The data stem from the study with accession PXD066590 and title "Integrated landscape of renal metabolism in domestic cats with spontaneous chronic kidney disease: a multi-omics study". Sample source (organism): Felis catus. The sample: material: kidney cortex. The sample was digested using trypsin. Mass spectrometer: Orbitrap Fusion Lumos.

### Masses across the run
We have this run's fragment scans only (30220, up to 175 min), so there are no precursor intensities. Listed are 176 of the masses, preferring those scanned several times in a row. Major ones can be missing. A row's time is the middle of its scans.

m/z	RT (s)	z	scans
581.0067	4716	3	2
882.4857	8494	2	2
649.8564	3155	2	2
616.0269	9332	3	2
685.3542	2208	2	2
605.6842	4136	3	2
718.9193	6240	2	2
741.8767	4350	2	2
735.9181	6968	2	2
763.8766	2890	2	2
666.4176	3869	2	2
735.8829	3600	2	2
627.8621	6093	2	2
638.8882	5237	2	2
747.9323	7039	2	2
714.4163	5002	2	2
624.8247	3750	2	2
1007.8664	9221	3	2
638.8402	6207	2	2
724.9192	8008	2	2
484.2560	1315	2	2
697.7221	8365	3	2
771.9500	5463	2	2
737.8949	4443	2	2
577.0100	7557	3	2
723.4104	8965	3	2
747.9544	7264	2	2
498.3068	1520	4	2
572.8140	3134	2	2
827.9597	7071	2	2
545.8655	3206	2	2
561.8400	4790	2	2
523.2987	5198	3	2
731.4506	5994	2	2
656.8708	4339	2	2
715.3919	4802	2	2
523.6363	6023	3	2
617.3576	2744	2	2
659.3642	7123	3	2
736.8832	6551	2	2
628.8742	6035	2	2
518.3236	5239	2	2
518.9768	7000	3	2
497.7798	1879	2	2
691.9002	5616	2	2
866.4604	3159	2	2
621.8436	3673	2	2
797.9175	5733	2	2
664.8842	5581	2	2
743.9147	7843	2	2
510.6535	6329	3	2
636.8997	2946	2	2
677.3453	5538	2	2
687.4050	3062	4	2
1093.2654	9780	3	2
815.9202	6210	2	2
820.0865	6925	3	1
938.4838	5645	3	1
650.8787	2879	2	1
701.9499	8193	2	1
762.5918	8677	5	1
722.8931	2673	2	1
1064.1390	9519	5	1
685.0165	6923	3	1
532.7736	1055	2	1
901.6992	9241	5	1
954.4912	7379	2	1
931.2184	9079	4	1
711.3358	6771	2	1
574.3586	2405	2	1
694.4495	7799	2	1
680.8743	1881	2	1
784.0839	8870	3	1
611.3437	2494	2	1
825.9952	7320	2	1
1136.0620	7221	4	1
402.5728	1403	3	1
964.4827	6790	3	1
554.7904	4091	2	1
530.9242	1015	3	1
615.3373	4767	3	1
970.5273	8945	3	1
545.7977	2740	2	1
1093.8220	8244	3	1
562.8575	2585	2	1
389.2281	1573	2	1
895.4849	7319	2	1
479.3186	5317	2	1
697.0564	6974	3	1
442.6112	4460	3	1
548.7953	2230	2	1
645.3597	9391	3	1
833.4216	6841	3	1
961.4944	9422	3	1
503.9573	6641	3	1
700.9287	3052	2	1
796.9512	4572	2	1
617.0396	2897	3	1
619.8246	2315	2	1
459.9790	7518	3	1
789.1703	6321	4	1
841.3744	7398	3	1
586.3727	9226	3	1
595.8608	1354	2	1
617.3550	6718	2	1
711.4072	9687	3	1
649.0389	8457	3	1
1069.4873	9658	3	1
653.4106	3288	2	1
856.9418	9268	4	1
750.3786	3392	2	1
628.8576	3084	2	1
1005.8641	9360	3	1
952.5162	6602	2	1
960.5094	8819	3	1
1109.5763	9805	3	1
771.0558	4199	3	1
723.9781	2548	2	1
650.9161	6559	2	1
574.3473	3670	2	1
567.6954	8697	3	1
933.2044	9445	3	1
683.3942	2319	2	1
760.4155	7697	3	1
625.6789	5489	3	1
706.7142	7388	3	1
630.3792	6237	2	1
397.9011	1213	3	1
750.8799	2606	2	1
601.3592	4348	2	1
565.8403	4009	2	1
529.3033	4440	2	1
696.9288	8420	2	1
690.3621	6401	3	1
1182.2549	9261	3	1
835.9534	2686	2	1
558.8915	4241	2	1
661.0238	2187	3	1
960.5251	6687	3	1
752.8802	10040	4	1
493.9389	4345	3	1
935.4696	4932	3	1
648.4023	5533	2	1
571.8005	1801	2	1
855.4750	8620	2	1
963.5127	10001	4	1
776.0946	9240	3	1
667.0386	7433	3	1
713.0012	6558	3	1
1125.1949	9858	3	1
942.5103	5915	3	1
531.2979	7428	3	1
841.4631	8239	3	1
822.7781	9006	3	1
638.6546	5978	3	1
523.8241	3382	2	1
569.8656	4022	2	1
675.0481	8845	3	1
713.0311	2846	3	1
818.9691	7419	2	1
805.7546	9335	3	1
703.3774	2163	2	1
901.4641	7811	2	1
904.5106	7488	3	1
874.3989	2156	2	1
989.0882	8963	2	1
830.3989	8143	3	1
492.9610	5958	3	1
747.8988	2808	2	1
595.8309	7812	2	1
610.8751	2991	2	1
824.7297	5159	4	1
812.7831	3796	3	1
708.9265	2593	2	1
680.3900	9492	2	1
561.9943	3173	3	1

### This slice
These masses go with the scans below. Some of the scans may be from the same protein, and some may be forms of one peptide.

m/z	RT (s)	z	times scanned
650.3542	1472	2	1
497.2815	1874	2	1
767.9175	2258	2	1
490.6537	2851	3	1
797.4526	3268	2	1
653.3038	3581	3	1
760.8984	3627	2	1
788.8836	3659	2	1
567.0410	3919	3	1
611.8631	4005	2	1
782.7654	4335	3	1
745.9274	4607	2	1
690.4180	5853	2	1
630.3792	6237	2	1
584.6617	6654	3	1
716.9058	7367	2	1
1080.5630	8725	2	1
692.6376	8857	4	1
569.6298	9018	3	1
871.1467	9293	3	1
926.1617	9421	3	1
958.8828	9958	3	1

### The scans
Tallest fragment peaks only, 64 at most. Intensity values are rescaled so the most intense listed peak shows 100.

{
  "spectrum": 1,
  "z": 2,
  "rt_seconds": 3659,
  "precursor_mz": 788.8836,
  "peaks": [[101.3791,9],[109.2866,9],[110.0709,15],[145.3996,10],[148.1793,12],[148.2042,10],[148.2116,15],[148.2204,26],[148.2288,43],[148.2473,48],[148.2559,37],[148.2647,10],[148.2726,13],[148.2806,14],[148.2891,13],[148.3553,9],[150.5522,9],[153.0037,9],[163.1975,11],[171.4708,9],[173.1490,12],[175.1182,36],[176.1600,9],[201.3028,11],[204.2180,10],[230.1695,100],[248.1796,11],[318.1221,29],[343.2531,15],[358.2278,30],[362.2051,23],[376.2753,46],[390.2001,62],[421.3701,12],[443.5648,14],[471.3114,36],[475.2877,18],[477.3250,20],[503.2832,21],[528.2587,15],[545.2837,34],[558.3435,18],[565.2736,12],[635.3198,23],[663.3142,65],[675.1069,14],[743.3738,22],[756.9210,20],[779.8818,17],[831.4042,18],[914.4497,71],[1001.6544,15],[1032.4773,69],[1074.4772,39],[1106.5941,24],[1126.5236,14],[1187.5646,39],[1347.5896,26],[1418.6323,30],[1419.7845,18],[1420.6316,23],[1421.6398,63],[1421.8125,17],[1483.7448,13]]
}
Top hit: [TMT6plex]-C[Carbamidomethyl]LC[Carbamidomethyl]PASNPLC[Carbamidomethyl]R
Confidence in the match: confident
Source protein: EGF-like domain-containing protein (EFEMP2, A0ABI7ZMI9)
Explained peaks: 175.1182 -> y1 | 230.1695 -> whole tag | 318.1221 -> y2-NH3 | 362.2051 -> a1 | 390.2001 -> b1 | 475.2877 -> a2 | 503.2832 -> b2 | 528.2587 -> y4-NH3 | 545.2837 -> y4 | 635.3198 -> a3 | 663.3142 -> b3 | 779.8818 -> prec-H2O^2 | 831.4042 -> b5 | 914.4497 -> y8 | 1032.4773 -> b7 | 1074.4772 -> y9 | 1187.5646 -> y10

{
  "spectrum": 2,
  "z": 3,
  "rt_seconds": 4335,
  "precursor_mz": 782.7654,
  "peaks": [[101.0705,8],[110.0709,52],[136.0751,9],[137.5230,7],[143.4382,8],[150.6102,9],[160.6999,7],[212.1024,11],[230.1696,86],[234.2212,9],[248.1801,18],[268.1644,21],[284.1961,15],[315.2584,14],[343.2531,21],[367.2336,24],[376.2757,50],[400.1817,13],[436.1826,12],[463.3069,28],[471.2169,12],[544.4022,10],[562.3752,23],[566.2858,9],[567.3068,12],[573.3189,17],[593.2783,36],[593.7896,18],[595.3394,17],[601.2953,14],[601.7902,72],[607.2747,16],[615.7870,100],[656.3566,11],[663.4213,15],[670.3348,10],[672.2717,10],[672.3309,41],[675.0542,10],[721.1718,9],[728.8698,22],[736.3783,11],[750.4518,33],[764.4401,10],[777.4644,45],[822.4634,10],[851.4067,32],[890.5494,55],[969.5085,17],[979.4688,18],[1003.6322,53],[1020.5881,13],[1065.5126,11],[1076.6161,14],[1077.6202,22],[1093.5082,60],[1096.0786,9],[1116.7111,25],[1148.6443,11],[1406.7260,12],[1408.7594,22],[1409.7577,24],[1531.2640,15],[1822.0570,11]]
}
Top hit: [TMT6plex]-GGTQYDQNHIILNTVSK[TMT6plex]
Confidence in the match: confident
Source protein: Beta/gamma crystallin 'Greek key' domain-containing protein (CRYBG1, A0ABI7VYK2)
Explained peaks: 101.0705 -> immonium Q | 110.0709 -> immonium H | 136.0751 -> immonium Y | 230.1696 -> whole tag | 376.2757 -> y1 | 463.3069 -> y2 | 562.3752 -> y3 | 573.3189 -> b4 | 607.2747 -> b9-NH3^2 | 615.7870 -> b9^2 | 663.4213 -> y4 | 672.3309 -> b10^2 | 728.8698 -> b11^2 | 736.3783 -> b5 | 777.4644 -> y5 | 851.4067 -> b6 | 890.5494 -> y6 | 979.4688 -> b7 | 1003.6322 -> y7 | 1065.5126 -> a8 | 1093.5082 -> b8 | 1116.7111 -> y8

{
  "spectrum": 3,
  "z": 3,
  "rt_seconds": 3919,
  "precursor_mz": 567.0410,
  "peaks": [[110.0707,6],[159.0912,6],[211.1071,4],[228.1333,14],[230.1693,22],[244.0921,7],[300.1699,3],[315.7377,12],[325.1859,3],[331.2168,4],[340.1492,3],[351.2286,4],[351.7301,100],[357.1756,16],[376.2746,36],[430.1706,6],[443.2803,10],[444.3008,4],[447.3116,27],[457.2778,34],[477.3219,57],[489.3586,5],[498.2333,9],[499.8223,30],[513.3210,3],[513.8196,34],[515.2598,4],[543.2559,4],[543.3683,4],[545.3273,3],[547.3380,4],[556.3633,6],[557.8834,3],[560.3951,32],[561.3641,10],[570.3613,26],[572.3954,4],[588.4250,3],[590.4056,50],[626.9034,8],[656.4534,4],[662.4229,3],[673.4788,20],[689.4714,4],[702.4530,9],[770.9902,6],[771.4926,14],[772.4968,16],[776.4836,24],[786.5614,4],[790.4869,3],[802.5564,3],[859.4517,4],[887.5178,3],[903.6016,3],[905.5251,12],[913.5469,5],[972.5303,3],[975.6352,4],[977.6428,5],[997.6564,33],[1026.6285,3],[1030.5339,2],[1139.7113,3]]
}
Top hit: [TMT6plex]-K[TMT6plex]DPNIIIAK[TMT6plex]
Confidence in the match: confident
Source protein: Protein disulfide-isomerase (PDIA3, A0ABI8ACP4)
Explained peaks: 228.1333 -> int(NI) | 230.1693 -> whole tag | 325.1859 -> int(PNI) | 351.7301 -> b2^2 | 376.2746 -> y1 | 447.3116 -> y2 | 457.2778 -> b4^2 | 513.8196 -> b5^2 | 543.3683 -> y3-NH3 | 560.3951 -> y3 | 561.3641 -> prec-NH3^3 | 570.3613 -> b6^2 | 626.9034 -> b7^2 | 656.4534 -> y4-NH3 | 662.4229 -> b8^2 | 673.4788 -> y4 | 702.4530 -> b2 | 786.5614 -> y5 | 913.5469 -> b4 | 997.6564 -> y7 | 1026.6285 -> b5 | 1139.7113 -> b6

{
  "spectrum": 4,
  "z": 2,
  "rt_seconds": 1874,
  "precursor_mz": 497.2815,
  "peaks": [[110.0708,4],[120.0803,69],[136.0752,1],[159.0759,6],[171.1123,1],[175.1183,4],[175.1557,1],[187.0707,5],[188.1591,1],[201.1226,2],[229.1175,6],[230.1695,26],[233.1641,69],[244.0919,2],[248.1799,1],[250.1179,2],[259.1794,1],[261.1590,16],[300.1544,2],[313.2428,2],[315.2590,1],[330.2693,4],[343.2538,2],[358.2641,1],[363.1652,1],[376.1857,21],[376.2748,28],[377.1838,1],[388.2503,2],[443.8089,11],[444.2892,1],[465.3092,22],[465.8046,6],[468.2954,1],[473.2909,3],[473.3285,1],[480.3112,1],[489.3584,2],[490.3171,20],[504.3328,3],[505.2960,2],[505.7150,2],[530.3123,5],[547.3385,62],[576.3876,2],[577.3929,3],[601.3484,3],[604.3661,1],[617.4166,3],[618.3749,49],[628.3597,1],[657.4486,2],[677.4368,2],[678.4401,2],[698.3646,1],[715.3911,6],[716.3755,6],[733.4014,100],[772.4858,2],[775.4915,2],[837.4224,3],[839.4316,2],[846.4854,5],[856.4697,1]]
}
Top hit: FLDAGNK[TMT6plex]
Confidence in the match: confident
Source protein: Protein disulfide-isomerase (PDIA3, A0ABI8ACP4)
Explained peaks: 120.0803 -> immonium F | 159.0759 -> int(DA-CO) | 187.0707 -> int(DA) | 201.1226 -> int(LD-CO) | 229.1175 -> int(LD) | 230.1695 -> whole tag | 233.1641 -> a2 | 244.0919 -> int(DAG) | 261.1590 -> b2 | 300.1544 -> int(LDA) | 358.2641 -> y1-H2O | 376.1857 -> b3 | 376.2748 -> y1 | 473.2909 -> y2-NH3 | 490.3171 -> y2 | 530.3123 -> y3-NH3 | 547.3385 -> y3 | 601.3484 -> y4-NH3 | 618.3749 -> y4 | 715.3911 -> y5-H2O | 716.3755 -> y5-NH3 | 733.4014 -> y5 | 846.4854 -> y6

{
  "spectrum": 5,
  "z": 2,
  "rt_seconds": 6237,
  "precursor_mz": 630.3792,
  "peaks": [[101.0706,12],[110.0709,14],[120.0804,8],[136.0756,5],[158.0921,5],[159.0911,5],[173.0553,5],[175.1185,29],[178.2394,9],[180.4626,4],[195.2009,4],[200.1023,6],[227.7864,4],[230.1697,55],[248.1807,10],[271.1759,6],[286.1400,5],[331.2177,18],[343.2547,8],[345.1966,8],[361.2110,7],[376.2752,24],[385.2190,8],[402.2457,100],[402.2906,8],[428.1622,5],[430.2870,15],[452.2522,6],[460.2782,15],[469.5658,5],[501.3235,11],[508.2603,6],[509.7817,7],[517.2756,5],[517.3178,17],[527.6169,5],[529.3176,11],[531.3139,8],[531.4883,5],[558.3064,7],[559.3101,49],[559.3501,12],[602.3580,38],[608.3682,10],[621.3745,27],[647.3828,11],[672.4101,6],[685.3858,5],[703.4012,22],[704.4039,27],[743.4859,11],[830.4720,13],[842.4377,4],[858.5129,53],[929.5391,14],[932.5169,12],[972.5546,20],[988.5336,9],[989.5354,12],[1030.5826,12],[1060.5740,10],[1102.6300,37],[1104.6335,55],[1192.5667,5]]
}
Top hit: [TMT6plex]-ISELSVNLR
Confidence in the match: fairly confident
Source protein: C-X-C motif chemokine (CXCL10, A0ABI7YV24)
Explained peaks: 158.0921 -> y1-NH3 | 175.1185 -> y1 | 230.1697 -> whole tag | 271.1759 -> y2-NH3 | 343.2547 -> b1 | 385.2190 -> y3-NH3 | 402.2457 -> y3 | 402.2906 -> a2 | 430.2870 -> b2 | 621.3745 -> prec-H2O^2 | 672.4101 -> b4 | 830.4720 -> y7 | 858.5129 -> b6 | 972.5546 -> b7

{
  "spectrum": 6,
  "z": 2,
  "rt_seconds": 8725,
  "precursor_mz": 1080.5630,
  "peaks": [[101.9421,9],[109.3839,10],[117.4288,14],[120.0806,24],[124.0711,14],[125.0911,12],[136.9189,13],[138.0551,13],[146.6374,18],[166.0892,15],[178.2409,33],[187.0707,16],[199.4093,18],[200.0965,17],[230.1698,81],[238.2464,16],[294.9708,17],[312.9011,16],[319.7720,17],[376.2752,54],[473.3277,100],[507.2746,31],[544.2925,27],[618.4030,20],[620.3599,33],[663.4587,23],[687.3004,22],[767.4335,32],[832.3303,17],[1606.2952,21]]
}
Top hit: [TMT6plex]-YNLFMGEDQFNVPK[TMT6plex]
Confidence in the match: fairly confident
Source protein: Pantetheinase (VNN1, A0ABI7XA64)
Explained peaks: 120.0806 -> immonium F | 230.1698 -> whole tag | 376.2752 -> y1 | 473.3277 -> y2 | 507.2746 -> b2 | 620.3599 -> b3 | 767.4335 -> b4

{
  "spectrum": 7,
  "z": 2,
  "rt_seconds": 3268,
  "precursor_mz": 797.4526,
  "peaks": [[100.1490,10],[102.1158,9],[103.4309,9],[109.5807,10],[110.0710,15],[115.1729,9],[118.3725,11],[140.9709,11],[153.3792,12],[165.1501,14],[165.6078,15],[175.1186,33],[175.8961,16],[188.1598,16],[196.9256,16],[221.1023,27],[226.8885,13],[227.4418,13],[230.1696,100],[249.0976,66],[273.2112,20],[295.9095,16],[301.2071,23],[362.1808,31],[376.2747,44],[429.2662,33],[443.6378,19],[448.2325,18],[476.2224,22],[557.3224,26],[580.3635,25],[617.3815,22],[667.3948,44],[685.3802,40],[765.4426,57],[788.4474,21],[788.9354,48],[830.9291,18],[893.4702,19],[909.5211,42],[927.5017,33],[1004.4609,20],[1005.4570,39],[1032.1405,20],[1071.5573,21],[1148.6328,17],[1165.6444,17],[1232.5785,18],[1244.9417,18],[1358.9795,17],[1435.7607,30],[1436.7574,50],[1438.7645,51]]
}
Top hit: [TMT6plex]-AQQQLESGFK[TMT6plex]
Confidence in the match: confident
Source protein: Thyroid hormone receptor interactor 10 (TRIP10, A0ABI8ASS8)
Explained peaks: 230.1696 -> whole tag | 273.2112 -> a1 | 301.2071 -> b1 | 376.2747 -> y1 | 429.2662 -> b2 | 557.3224 -> b3 | 580.3635 -> y3 | 667.3948 -> y4 | 685.3802 -> b4 | 788.4474 -> prec-H2O^2 | 788.9354 -> prec-NH3^2 | 909.5211 -> y6 | 927.5017 -> b6 | 1071.5573 -> b8 | 1165.6444 -> y8

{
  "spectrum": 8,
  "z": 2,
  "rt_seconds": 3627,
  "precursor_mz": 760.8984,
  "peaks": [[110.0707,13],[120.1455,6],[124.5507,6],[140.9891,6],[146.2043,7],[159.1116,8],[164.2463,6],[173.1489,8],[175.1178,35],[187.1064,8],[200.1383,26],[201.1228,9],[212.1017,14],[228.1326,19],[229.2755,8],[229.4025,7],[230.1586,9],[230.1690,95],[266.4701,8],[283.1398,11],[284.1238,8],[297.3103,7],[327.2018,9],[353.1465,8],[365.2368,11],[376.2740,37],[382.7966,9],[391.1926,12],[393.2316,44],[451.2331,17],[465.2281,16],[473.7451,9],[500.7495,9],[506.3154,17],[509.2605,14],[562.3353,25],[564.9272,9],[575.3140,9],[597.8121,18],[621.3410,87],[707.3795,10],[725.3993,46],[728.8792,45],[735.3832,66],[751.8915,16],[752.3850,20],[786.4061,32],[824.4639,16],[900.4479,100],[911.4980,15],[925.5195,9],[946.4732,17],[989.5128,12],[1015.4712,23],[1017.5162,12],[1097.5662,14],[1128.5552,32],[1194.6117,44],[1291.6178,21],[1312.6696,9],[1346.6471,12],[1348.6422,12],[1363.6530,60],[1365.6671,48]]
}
Top hit: [TMT6plex]-YLDNPNALSER
Confidence in the match: confident
Source protein: KN motif and ankyrin repeat domain-containing protein 2 (KANK2, A0ABI7YVR2)
Explained peaks: 175.1178 -> y1 | 230.1690 -> whole tag | 283.1398 -> int(PNA) | 365.2368 -> a1 | 391.1926 -> y3 | 393.2316 -> b1 | 506.3154 -> b2 | 575.3140 -> y5 | 621.3410 -> b3 | 735.3832 -> b4 | 751.8915 -> prec-H2O^2 | 752.3850 -> prec-NH3^2 | 786.4061 -> y7 | 900.4479 -> y8 | 946.4732 -> b6 | 1015.4712 -> y9 | 1017.5162 -> b7 | 1128.5552 -> y10

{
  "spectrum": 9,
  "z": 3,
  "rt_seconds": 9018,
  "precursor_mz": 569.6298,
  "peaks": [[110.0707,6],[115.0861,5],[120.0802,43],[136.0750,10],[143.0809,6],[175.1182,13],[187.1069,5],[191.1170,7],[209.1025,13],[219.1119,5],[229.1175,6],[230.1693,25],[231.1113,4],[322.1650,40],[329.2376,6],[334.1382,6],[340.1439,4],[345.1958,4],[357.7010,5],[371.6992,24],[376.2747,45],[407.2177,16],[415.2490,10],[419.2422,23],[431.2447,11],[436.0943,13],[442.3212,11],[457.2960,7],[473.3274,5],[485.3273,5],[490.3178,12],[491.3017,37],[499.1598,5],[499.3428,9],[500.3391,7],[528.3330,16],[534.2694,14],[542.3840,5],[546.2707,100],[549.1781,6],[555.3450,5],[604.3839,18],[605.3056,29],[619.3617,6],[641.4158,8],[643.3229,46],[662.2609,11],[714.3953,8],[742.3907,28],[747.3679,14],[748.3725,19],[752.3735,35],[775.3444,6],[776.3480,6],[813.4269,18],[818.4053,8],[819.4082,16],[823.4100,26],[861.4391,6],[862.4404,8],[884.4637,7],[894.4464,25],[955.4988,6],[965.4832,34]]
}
Top hit: [TMT6plex]-SNDPVAAAFADMLR
Confidence in the match: confident
Source protein: Tropomodulin 3 (TMOD3, A0ABI7ZNA3)
Explained peaks: 115.0861 -> int(AA-CO) | 120.0802 -> immonium F | 143.0809 -> int(AA) | 175.1182 -> y1 | 191.1170 -> int(AF-CO) | 219.1119 -> int(AF) | 230.1693 -> whole tag | 334.1382 -> int(FAD) | 419.2422 -> y3 | 431.2447 -> b2 | 534.2694 -> y4 | 546.2707 -> b3 | 605.3056 -> y5 | 643.3229 -> b4 | 714.3953 -> a5 | 742.3907 -> b5 | 752.3735 -> y6 | 813.4269 -> b6 | 823.4100 -> y7 | 884.4637 -> b7 | 894.4464 -> y8 | 955.4988 -> b8 | 965.4832 -> y9

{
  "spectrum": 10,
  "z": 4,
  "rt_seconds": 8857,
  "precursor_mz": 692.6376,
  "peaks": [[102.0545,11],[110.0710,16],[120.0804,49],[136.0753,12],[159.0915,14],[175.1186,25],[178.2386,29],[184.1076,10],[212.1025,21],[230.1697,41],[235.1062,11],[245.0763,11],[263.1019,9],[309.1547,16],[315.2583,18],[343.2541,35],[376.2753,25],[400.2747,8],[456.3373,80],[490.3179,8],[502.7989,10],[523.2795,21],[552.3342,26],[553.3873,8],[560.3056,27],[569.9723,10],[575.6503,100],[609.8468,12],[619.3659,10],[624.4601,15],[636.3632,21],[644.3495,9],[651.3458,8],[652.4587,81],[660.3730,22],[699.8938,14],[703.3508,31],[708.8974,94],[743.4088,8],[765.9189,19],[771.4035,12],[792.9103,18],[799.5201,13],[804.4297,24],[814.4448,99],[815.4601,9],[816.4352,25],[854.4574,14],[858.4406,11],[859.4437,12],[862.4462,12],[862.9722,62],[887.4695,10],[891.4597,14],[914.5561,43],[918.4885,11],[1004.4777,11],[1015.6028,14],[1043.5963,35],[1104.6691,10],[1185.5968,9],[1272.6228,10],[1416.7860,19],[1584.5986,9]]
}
Top hit: [TMT6plex]-ILPVFDEPPNPTDVEETLK[TMT6plex]R
Confidence in the match: confident
Source protein: Tropomodulin 3 (TMOD3, A0ABI7ZNA3)
Explained peaks: 102.0545 -> immonium E | 120.0804 -> immonium F | 175.1186 -> y1 | 184.1076 -> int(PN-CO) | 212.1025 -> int(PN) | 230.1697 -> whole tag | 235.1062 -> int(FD-CO) | 245.0763 -> int(DE) | 263.1019 -> int(FD) | 309.1547 -> int(PPN) | 315.2583 -> a1 | 343.2541 -> b1 | 456.3373 -> b2 | 502.7989 -> y6^2 | 552.3342 -> y7^2 | 553.3873 -> b3 | 575.6503 -> y13^3 | 609.8468 -> y8^2 | 624.4601 -> a4 | 652.4587 -> b4 | 660.3730 -> y9^2 | 699.8938 -> y10-H2O^2 | 708.8974 -> y10^2 | 765.9189 -> y11^2 | 771.4035 -> y18^3 | 799.5201 -> b5 | 814.4448 -> y12^2 | 854.4574 -> y13-NH3^2 | 862.9722 -> y13^2 | 914.5561 -> b6 | 918.4885 -> y14-H2O^2 | 1015.6028 -> a7 | 1043.5963 -> b7 | 1416.7860 -> y10

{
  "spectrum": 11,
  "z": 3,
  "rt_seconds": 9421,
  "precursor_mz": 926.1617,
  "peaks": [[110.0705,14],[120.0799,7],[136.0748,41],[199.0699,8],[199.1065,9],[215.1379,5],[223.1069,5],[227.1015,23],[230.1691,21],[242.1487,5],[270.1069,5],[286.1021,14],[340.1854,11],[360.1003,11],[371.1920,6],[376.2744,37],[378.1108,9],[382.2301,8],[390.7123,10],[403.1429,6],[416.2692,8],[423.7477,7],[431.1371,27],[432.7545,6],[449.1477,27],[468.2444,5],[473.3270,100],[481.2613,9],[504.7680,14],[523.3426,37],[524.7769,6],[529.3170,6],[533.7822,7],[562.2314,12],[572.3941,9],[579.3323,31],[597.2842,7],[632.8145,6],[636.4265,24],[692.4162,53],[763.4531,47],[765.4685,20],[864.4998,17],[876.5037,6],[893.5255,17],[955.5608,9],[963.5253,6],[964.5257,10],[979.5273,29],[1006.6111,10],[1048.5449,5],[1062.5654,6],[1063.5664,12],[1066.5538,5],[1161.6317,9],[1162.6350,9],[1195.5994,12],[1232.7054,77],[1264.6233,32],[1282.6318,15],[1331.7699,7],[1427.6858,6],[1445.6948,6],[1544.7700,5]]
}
Top hit: [TMT6plex]-SVYIATDSESYVPEIQELFK[TMT6plex]
Confidence in the match: confident
Source protein: GDP-fucose protein O-fucosyltransferase 1 (POFUT1, A0ABI7ZKI8)
Explained peaks: 120.0799 -> immonium F | 136.0748 -> immonium Y | 199.1065 -> int(PE-CO) | 227.1015 -> int(PE) | 230.1691 -> whole tag | 242.1487 -> int(IQ) | 340.1854 -> int(PEI) | 371.1920 -> int(EIQ) | 376.2744 -> y1 | 416.2692 -> b2 | 468.2444 -> int(PEIQ) | 523.3426 -> y2 | 579.3323 -> b3 | 597.2842 -> int(PEIQE) | 636.4265 -> y3 | 692.4162 -> b4 | 763.4531 -> b5 | 765.4685 -> y4 | 864.4998 -> b6 | 876.5037 -> y5-NH3 | 893.5255 -> y5 | 979.5273 -> b7 | 1006.6111 -> y6 | 1048.5449 -> b8-H2O | 1066.5538 -> b8 | 1195.5994 -> b9 | 1232.7054 -> y8 | 1264.6233 -> b10-H2O | 1282.6318 -> b10 | 1331.7699 -> y9 | 1427.6858 -> b11-H2O | 1445.6948 -> b11 | 1544.7700 -> b12

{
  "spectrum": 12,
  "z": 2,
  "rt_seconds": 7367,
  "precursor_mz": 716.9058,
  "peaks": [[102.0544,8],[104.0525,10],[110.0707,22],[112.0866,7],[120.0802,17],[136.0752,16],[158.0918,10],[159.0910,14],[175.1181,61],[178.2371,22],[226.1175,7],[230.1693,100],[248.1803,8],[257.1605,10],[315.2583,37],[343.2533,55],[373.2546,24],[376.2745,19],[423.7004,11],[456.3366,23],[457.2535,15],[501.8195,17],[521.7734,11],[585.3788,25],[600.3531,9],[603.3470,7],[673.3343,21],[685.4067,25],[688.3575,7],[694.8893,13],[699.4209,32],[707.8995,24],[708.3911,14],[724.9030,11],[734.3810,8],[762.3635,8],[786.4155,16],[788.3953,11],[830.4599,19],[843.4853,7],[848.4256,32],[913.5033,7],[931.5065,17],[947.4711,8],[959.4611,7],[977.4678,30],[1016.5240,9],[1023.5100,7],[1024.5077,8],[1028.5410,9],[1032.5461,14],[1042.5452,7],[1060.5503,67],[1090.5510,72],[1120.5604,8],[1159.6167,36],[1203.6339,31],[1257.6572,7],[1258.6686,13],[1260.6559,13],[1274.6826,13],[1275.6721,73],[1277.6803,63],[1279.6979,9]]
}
Top hit: [TMT6plex]-LLENMTEVVR
Confidence in the match: confident
Source protein: Pyridoxal-dependent decarboxylase domain-containing protein 1 (PDXDC1, A0ABI7Y0Y9)
Explained peaks: 102.0544 -> immonium E | 104.0525 -> immonium M | 112.0866 -> immonium R-NH3 | 158.0918 -> y1-NH3 | 175.1181 -> y1 | 230.1693 -> whole tag | 257.1605 -> y2-NH3 | 315.2583 -> a1 | 343.2533 -> b1 | 373.2546 -> y3 | 456.3366 -> b2 | 585.3788 -> b3 | 603.3470 -> y5 | 699.4209 -> b4 | 707.8995 -> prec-H2O^2 | 708.3911 -> prec-NH3^2 | 734.3810 -> y6 | 830.4599 -> b5 | 848.4256 -> y7 | 913.5033 -> b6-H2O | 931.5065 -> b6 | 959.4611 -> y8-H2O | 977.4678 -> y8 | 1042.5452 -> b7-H2O | 1060.5503 -> b7 | 1090.5510 -> y9 | 1159.6167 -> b8

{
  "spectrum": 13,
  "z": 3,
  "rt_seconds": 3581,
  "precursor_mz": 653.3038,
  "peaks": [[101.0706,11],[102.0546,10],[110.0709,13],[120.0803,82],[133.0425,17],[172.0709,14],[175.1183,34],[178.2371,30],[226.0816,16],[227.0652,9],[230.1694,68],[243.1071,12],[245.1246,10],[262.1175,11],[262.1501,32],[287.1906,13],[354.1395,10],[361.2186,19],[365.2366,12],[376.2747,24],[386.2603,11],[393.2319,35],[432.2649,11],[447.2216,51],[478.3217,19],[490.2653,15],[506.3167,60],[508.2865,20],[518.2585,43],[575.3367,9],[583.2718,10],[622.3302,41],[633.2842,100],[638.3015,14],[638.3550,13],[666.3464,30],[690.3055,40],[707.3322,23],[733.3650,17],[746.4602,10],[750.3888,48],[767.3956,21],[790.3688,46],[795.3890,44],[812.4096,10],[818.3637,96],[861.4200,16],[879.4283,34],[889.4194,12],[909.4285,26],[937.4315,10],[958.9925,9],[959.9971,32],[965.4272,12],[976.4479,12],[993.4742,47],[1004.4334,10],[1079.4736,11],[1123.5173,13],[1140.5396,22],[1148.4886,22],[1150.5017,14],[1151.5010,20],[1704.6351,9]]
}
Top hit: [TMT6plex]-GC[Carbamidomethyl]ADGQFNEQNFVSR
Confidence in the match: confident
Source protein: 3-oxoacyl-[acyl-carrier-protein] synthase, mitochondrial (OXSM, A0ABI7X152)
Explained peaks: 101.0706 -> immonium Q | 102.0546 -> immonium E | 120.0803 -> immonium F | 133.0425 -> immonium C(cam) | 175.1183 -> y1 | 230.1694 -> whole tag | 243.1071 -> int(QN) | 245.1246 -> y2-NH3 | 262.1175 -> int(FN) | 262.1501 -> y2 | 287.1906 -> b1 | 361.2186 -> y3 | 447.2216 -> b2 | 490.2653 -> a3 | 508.2865 -> y4 | 518.2585 -> b3 | 622.3302 -> y5 | 633.2842 -> b4 | 690.3055 -> b5 | 733.3650 -> y6-NH3 | 750.3888 -> y6 | 790.3688 -> a6 | 818.3637 -> b6 | 861.4200 -> y7-H2O | 879.4283 -> y7 | 937.4315 -> a7 | 965.4272 -> b7 | 976.4479 -> y8-NH3 | 993.4742 -> y8 | 1079.4736 -> b8 | 1123.5173 -> y9-NH3 | 1140.5396 -> y9

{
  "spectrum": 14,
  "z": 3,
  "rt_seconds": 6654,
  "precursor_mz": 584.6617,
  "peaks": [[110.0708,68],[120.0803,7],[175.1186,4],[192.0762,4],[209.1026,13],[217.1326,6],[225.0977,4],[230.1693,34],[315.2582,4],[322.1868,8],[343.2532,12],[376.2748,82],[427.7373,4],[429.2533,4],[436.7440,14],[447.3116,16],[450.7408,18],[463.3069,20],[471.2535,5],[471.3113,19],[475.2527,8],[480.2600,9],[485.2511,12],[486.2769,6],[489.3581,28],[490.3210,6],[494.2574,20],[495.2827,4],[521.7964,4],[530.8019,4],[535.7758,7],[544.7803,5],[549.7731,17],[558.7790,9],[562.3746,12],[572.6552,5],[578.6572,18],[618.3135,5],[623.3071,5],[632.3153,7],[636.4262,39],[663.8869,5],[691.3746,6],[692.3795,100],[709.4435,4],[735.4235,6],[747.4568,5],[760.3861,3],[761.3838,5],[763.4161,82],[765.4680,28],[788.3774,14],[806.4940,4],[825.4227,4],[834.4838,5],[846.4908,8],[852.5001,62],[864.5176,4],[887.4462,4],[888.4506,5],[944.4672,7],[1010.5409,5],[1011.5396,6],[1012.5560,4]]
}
Top hit: [TMT6plex]-LFSDAHSEFLK[TMT6plex]
Confidence in the match: confident
Source protein: Protein disulfide-isomerase (PDIA3, A0ABI8ACP4)
Explained peaks: 110.0708 -> immonium H | 120.0803 -> immonium F | 209.1026 -> int(AH) | 225.0977 -> int(HS) | 230.1693 -> whole tag | 315.2582 -> a1 | 343.2532 -> b1 | 376.2748 -> y1 | 450.7408 -> b6^2 | 485.2511 -> b7-H2O^2 | 486.2769 -> y6-H2O^2 | 489.3581 -> y2 | 490.3210 -> b2 | 494.2574 -> b7^2 | 495.2827 -> y6^2 | 521.7964 -> y7-H2O^2 | 530.8019 -> y7^2 | 549.7731 -> b8-H2O^2 | 558.7790 -> b8^2 | 578.6572 -> prec-H2O^3 | 623.3071 -> b9-H2O^2 | 632.3153 -> b9^2 | 636.4262 -> y3 | 692.3795 -> b4 | 735.4235 -> a5 | 747.4568 -> y4-H2O | 763.4161 -> b5 | 765.4680 -> y4 | 834.4838 -> y5-H2O | 852.5001 -> y5

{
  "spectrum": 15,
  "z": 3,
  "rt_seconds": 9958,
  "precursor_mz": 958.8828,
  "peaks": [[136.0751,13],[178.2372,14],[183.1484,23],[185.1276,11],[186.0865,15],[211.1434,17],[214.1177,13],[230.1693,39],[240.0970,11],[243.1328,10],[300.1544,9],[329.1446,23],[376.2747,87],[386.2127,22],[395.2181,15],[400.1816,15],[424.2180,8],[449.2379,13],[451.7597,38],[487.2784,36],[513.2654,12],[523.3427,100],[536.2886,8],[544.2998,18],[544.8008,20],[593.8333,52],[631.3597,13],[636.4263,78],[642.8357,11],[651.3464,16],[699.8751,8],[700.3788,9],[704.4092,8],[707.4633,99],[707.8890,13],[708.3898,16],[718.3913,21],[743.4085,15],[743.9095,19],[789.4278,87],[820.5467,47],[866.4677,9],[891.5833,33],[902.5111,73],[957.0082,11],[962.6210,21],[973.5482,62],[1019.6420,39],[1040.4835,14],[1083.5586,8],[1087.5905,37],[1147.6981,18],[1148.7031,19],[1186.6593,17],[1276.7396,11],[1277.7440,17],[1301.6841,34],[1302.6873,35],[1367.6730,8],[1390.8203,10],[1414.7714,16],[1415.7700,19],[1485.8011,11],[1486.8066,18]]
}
Top hit: [TMT6plex]-VNTSSALANVDLALEQGAALALFK[TMT6plex]
Confidence in the match: confident
Source protein: IQ motif containing GTPase activating protein 1 (IQGAP1, A0ABI7Y4J9)
Explained peaks: 185.1276 -> int(AL) | 186.0865 -> int(AN) | 214.1177 -> int(NV) | 230.1693 -> whole tag | 243.1328 -> int(LE) | 300.1544 -> int(DLA) | 329.1446 -> int(NVD) | 376.2747 -> y1 | 400.1816 -> int(ANVD) | 523.3427 -> y2 | 631.3597 -> b4 | 636.4263 -> y3 | 700.3788 -> b5-H2O | 707.4633 -> y4 | 718.3913 -> b5 | 789.4278 -> b6 | 820.5467 -> y5 | 891.5833 -> y6 | 902.5111 -> b7 | 962.6210 -> y7 | 973.5482 -> b8 | 1019.6420 -> y8 | 1087.5905 -> b9 | 1147.6981 -> y9 | 1148.7031 -> y9 iso1 | 1186.6593 -> b10 | 1276.7396 -> y10 | 1301.6841 -> b11 | 1302.6873 -> b11 iso1 | 1414.7714 -> b12 | 1415.7700 -> b12 iso1 | 1485.8011 -> b13 | 1486.8066 -> b13 iso1

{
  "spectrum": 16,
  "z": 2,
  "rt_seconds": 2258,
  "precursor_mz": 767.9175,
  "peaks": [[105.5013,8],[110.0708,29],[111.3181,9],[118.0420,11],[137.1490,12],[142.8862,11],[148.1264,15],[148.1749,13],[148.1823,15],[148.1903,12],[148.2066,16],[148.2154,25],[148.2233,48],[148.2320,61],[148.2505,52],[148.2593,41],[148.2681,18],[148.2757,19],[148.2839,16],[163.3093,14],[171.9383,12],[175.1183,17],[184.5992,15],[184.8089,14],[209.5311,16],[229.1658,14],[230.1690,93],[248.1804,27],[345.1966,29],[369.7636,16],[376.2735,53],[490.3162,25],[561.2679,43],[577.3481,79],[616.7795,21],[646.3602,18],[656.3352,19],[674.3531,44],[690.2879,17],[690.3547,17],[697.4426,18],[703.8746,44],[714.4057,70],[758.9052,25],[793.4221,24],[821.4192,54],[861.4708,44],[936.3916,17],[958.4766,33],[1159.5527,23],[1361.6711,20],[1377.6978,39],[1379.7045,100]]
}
Top hit: [TMT6plex]-DESLFHSNK[TMT6plex]
Confidence in the match: confident
Source protein: Epithelial cell adhesion molecule (EPCAM, A0ABI7X5K1)
Explained peaks: 110.0708 -> immonium H | 230.1690 -> whole tag | 345.1966 -> b1 | 376.2735 -> y1 | 490.3162 -> y2 | 561.2679 -> b3 | 577.3481 -> y3 | 646.3602 -> a4 | 656.3352 -> b4-H2O | 674.3531 -> b4 | 714.4057 -> y4 | 758.9052 -> prec-H2O^2 | 793.4221 -> a5 | 821.4192 -> b5 | 861.4708 -> y5 | 958.4766 -> b6 | 1159.5527 -> b8

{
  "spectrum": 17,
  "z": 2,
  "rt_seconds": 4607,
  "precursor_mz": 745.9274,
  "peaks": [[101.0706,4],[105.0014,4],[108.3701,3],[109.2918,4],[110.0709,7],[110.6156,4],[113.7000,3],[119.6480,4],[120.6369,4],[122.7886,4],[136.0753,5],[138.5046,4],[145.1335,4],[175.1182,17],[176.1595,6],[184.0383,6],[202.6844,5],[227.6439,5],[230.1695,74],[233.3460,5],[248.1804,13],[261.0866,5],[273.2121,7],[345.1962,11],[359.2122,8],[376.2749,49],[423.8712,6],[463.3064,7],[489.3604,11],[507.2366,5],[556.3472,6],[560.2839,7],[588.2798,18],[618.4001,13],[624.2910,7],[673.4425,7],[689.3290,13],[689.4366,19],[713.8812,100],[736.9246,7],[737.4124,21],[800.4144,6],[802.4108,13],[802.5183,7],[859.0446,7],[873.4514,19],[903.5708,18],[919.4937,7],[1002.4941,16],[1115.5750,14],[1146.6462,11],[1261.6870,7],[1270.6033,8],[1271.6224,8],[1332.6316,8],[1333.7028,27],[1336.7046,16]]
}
Top hit: [TMT6plex]-DNETLAELK[TMT6plex]
Confidence in the match: confident
Source protein: Tropomodulin 3 (TMOD3, A0ABI7ZNA3)
Explained peaks: 230.1695 -> whole tag | 345.1962 -> b1 | 376.2749 -> y1 | 489.3604 -> y2 | 560.2839 -> a3 | 588.2798 -> b3 | 618.4001 -> y3 | 689.3290 -> b4 | 689.4366 -> y4 | 736.9246 -> prec-H2O^2 | 737.4124 -> prec-NH3^2 | 802.4108 -> b5 | 802.5183 -> y5 | 873.4514 -> b6 | 903.5708 -> y6 | 1002.4941 -> b7 | 1115.5750 -> b8 | 1146.6462 -> y8

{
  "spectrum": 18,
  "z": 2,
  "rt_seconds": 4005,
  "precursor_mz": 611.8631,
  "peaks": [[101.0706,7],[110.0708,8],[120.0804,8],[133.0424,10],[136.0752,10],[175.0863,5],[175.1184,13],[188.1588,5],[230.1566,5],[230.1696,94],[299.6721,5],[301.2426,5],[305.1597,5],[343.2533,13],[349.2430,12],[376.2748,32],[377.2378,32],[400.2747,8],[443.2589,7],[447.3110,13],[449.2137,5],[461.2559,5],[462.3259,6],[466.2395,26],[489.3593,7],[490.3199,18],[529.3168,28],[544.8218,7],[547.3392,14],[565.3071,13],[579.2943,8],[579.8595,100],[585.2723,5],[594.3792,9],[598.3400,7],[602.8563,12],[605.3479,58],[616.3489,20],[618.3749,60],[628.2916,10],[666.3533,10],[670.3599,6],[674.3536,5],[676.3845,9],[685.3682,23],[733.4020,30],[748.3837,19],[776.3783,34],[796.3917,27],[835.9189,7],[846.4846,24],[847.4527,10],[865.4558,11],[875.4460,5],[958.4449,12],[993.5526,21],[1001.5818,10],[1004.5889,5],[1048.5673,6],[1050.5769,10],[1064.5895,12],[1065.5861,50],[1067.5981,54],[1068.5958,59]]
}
Against scan 4, the neutral mass is about 229.16 Da heavier. The peaks in common include that scan's y1, y3, y4 and y6. Moved by the same mass: scan 4's b2 to 490.3199, b3 to 605.3479.
Top hit: [TMT6plex]-FLDAGNK[TMT6plex]
Confidence in the match: confident
Source protein: Protein disulfide-isomerase (PDIA3, A0ABI8ACP4)
Explained peaks: 120.0804 -> immonium F | 230.1696 -> whole tag | 349.2430 -> a1 | 376.2748 -> y1 | 377.2378 -> b1 | 462.3259 -> a2 | 490.3199 -> b2 | 547.3392 -> y3 | 602.8563 -> prec-H2O^2 | 605.3479 -> b3 | 618.3749 -> y4 | 676.3845 -> b4 | 733.4020 -> b5 | 846.4846 -> y6 | 847.4527 -> b6

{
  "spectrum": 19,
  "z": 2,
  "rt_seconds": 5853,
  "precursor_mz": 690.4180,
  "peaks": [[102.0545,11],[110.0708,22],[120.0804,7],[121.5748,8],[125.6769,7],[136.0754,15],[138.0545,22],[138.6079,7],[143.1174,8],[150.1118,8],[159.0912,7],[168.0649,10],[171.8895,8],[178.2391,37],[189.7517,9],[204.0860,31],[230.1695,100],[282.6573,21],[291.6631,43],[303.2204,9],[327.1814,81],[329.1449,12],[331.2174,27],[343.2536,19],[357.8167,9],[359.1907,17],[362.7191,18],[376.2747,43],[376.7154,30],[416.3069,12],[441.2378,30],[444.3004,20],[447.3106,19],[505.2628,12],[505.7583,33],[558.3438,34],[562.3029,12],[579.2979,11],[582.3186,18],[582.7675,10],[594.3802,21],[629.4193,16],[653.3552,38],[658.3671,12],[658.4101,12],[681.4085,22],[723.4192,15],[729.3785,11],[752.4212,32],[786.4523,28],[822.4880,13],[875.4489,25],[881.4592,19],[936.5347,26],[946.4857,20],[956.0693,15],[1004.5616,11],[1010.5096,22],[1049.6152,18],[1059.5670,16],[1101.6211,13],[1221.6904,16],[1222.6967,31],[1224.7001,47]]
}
Top hit: [TMT6plex]-TINVEFAK[TMT6plex]
Confidence in the match: confident
Source protein: RNA binding motif protein 10 (RBM10, A0ABI7WB33)
Explained peaks: 102.0545 -> immonium E | 120.0804 -> immonium F | 230.1695 -> whole tag | 303.2204 -> a1 | 331.2174 -> b1 | 376.2747 -> y1 | 416.3069 -> a2 | 444.3004 -> b2 | 447.3106 -> y2 | 558.3438 -> b3 | 594.3802 -> y3 | 681.4085 -> prec-H2O^2 | 723.4192 -> y4 | 786.4523 -> b5 | 822.4880 -> y5 | 936.5347 -> y6 | 1004.5616 -> b7 | 1049.6152 -> y7

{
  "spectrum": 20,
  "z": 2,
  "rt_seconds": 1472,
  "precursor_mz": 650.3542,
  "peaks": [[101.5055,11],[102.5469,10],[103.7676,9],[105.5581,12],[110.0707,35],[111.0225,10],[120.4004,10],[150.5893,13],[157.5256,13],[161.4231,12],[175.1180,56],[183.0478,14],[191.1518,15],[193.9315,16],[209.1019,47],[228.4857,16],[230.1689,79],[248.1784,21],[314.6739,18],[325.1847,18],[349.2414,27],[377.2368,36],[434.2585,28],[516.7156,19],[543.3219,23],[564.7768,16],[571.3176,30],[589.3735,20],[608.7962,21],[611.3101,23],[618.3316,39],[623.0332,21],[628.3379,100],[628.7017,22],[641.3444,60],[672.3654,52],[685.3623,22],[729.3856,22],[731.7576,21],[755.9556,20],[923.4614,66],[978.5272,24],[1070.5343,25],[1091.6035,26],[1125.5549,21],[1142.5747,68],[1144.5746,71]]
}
Top hit: [TMT6plex]-FGHTPVQER
Confidence in the match: confident
Source protein: Pantetheinase (VNN1, A0ABI7XA64)
Explained peaks: 110.0707 -> immonium H | 175.1180 -> y1 | 230.1689 -> whole tag | 314.6739 -> y5^2 | 325.1847 -> int(PVQ) | 349.2414 -> a1 | 377.2368 -> b1 | 434.2585 -> b2 | 543.3219 -> a3 | 571.3176 -> b3 | 611.3101 -> y5-NH3 | 628.3379 -> y5 | 641.3444 -> prec-H2O^2 | 672.3654 -> b4 | 729.3856 -> y6 | 923.4614 -> y8 | 978.5272 -> b7-H2O

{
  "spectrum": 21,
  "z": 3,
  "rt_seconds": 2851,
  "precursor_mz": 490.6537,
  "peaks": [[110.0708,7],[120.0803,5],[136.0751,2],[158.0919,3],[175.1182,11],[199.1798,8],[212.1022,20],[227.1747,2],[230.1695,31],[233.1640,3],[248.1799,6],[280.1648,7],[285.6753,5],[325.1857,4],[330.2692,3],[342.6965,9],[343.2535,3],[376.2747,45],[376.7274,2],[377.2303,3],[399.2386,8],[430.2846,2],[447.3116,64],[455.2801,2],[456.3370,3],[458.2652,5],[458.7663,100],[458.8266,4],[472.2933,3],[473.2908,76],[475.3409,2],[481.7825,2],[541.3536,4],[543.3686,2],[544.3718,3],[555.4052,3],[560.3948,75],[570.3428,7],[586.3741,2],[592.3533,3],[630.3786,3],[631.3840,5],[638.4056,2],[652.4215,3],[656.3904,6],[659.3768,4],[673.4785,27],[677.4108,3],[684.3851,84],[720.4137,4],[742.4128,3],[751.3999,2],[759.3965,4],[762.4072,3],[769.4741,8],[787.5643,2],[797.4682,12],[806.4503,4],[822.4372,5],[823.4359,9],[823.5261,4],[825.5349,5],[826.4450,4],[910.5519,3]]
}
Compared with scan 3, this peptide measures about 229.16 Da lighter. Shared peaks include that scan's y1, y2, y3 and y4. Moved by the same mass, divided by the ion's charge: that scan's b2 to 473.2908, b4 to 684.3851, b4^2 to 342.6965, b5 to 797.4682, b5^2 to 399.2386.
Top hit: K[TMT6plex]DPNIIIAK[TMT6plex]
Confidence in the match: fairly confident
Source protein: Protein disulfide-isomerase (PDIA3, A0ABI8ACP4)
Explained peaks: 199.1798 -> int(II-CO) | 212.1022 -> int(PN) | 227.1747 -> int(II) | 230.1695 -> whole tag | 285.6753 -> b3^2 | 325.1857 -> int(PNI) | 330.2692 -> a1 | 342.6965 -> b4^2 | 376.2747 -> y1 | 399.2386 -> b5^2 | 430.2846 -> y2-NH3 | 447.3116 -> y2 | 455.2801 -> b2-H2O | 473.2908 -> b2 | 543.3686 -> y3-NH3 | 560.3948 -> y3 | 570.3428 -> b3 | 656.3904 -> a4 | 673.4785 -> y4 | 684.3851 -> b4 | 769.4741 -> a5 | 797.4682 -> b5 | 910.5519 -> b6

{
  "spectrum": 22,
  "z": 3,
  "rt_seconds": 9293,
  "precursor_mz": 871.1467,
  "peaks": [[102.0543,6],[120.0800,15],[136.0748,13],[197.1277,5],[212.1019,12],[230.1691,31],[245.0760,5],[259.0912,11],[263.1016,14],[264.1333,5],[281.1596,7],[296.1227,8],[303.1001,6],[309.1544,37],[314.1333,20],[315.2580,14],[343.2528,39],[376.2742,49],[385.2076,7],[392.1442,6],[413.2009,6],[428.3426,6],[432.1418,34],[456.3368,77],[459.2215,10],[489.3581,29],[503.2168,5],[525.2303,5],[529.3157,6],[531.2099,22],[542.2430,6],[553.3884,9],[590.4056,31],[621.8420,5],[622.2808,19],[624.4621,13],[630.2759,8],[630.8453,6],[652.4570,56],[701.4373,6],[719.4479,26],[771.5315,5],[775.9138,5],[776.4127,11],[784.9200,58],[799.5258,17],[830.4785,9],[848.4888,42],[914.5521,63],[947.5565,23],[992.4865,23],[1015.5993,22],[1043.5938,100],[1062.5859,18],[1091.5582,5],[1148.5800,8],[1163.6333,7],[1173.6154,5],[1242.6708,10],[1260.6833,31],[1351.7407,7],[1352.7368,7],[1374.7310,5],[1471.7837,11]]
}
Compared with scan 10, the neutral mass is about 156.10 Da lighter. The peaks in common include that scan's b1, b2, b3, b4, b5, b6 and b7. Moved by the same mass, divided by the ion's charge: that scan's y10 to 1260.6833 (y9 here), y10^2 to 630.8453 (y9^2 here), y13^2 to 784.9200 (y12^2 here).
Top hit: [TMT6plex]-ILPVFDEPPNPTDVEETLK[TMT6plex]
Confidence in the match: confident
Source protein: Tropomodulin 3 (TMOD3, A0ABI7ZNA3)
Explained peaks: 102.0543 -> immonium E | 120.0800 -> immonium F | 197.1277 -> int(PV) | 212.1019 -> int(PN) | 230.1691 -> whole tag | 245.0760 -> int(DE) | 259.0912 -> int(EE) | 263.1016 -> int(FD) | 296.1227 -> int(PTD-H2O) | 309.1544 -> int(PPN) | 314.1333 -> int(PTD) | 315.2580 -> a1 | 343.2528 -> b1 | 376.2742 -> y1 | 392.1442 -> int(FDE) | 413.2009 -> int(PTDV) | 428.3426 -> a2 | 456.3368 -> b2 | 459.2215 -> int(PVFD) | 489.3581 -> y2 | 525.2303 -> int(PNPTD) | 542.2430 -> int(PTDVE) | 553.3884 -> b3 | 590.4056 -> y3 | 621.8420 -> y9-H2O^2 | 622.2808 -> int(PPNPTD) | 624.4621 -> a4 | 630.8453 -> y9^2 | 652.4570 -> b4 | 701.4373 -> y4-H2O | 719.4479 -> y4 | 771.5315 -> a5 | 775.9138 -> y12-H2O^2 | 776.4127 -> y12-NH3^2 | 784.9200 -> y12^2 | 799.5258 -> b5 | 830.4785 -> y5-H2O | 848.4888 -> y5 | 914.5521 -> b6 | 947.5565 -> y6 | 1015.5993 -> a7 | 1043.5938 -> b7 | 1062.5859 -> y7 | 1163.6333 -> y8 | 1242.6708 -> y9-H2O | 1260.6833 -> y9 | 1351.7407 -> b10 | 1352.7368 -> b10 iso1 | 1374.7310 -> y10 | 1471.7837 -> y11

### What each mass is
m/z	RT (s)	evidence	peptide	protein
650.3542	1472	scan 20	[TMT6plex]-FGHTPVQER	VNN1
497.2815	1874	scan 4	FLDAGNK[TMT6plex]	PDIA3
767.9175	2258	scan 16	[TMT6plex]-DESLFHSNK[TMT6plex]	EPCAM
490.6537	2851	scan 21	K[TMT6plex]DPNIIIAK[TMT6plex]	PDIA3
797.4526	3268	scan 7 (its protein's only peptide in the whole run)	[TMT6plex]-AQQQLESGFK[TMT6plex]	TRIP10 (rests on one peptide)
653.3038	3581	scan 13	[TMT6plex]-GC[Carbamidomethyl]ADGQFNEQNFVSR	OXSM
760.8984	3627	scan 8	[TMT6plex]-YLDNPNALSER	KANK2
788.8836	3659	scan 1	[TMT6plex]-C[Carbamidomethyl]LC[Carbamidomethyl]PASNPLC[Carbamidomethyl]R	EFEMP2
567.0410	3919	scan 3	[TMT6plex]-K[TMT6plex]DPNIIIAK[TMT6plex]	PDIA3
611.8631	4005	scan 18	[TMT6plex]-FLDAGNK[TMT6plex]	PDIA3
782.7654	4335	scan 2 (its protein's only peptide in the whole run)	[TMT6plex]-GGTQYDQNHIILNTVSK[TMT6plex]	CRYBG1 (rests on one peptide)
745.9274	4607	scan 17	[TMT6plex]-DNETLAELK[TMT6plex]	TMOD3
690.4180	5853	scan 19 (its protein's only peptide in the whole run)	[TMT6plex]-TINVEFAK[TMT6plex]	RBM10 (rests on one peptide)
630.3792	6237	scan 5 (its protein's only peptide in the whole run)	[TMT6plex]-ISELSVNLR	CXCL10 (rests on one peptide)
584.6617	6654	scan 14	[TMT6plex]-LFSDAHSEFLK[TMT6plex]	PDIA3
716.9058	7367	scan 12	[TMT6plex]-LLENMTEVVR	PDXDC1
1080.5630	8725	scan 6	[TMT6plex]-YNLFMGEDQFNVPK[TMT6plex]	VNN1
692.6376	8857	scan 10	[TMT6plex]-ILPVFDEPPNPTDVEETLK[TMT6plex]R	TMOD3
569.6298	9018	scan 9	[TMT6plex]-SNDPVAAAFADMLR	TMOD3
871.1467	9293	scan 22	[TMT6plex]-ILPVFDEPPNPTDVEETLK[TMT6plex]	TMOD3
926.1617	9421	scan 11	[TMT6plex]-SVYIATDSESYVPEIQELFK[TMT6plex]	POFUT1
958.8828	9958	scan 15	[TMT6plex]-VNTSSALANVDLALEQGAALALFK[TMT6plex]	IQGAP1

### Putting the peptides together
- Scans 3, 4, 14, 18 and 21: 3 peptides of Protein disulfide-isomerase (PDIA3, A0ABI8ACP4). These scans cover residues 163-173, 290-296 and 425-433 of its 505 residues.
- Scans 6 and 20: 2 peptides of Pantetheinase (VNN1, A0ABI7XA64). These scans cover residues 116-124 and 180-193 of its 519 residues.
- Scans 9, 10, 17 and 22: 4 peptides of Tropomodulin 3 (TMOD3, A0ABI7ZNA3). These scans cover residues 173-192, 239-252 and 281-289 of its 352 residues.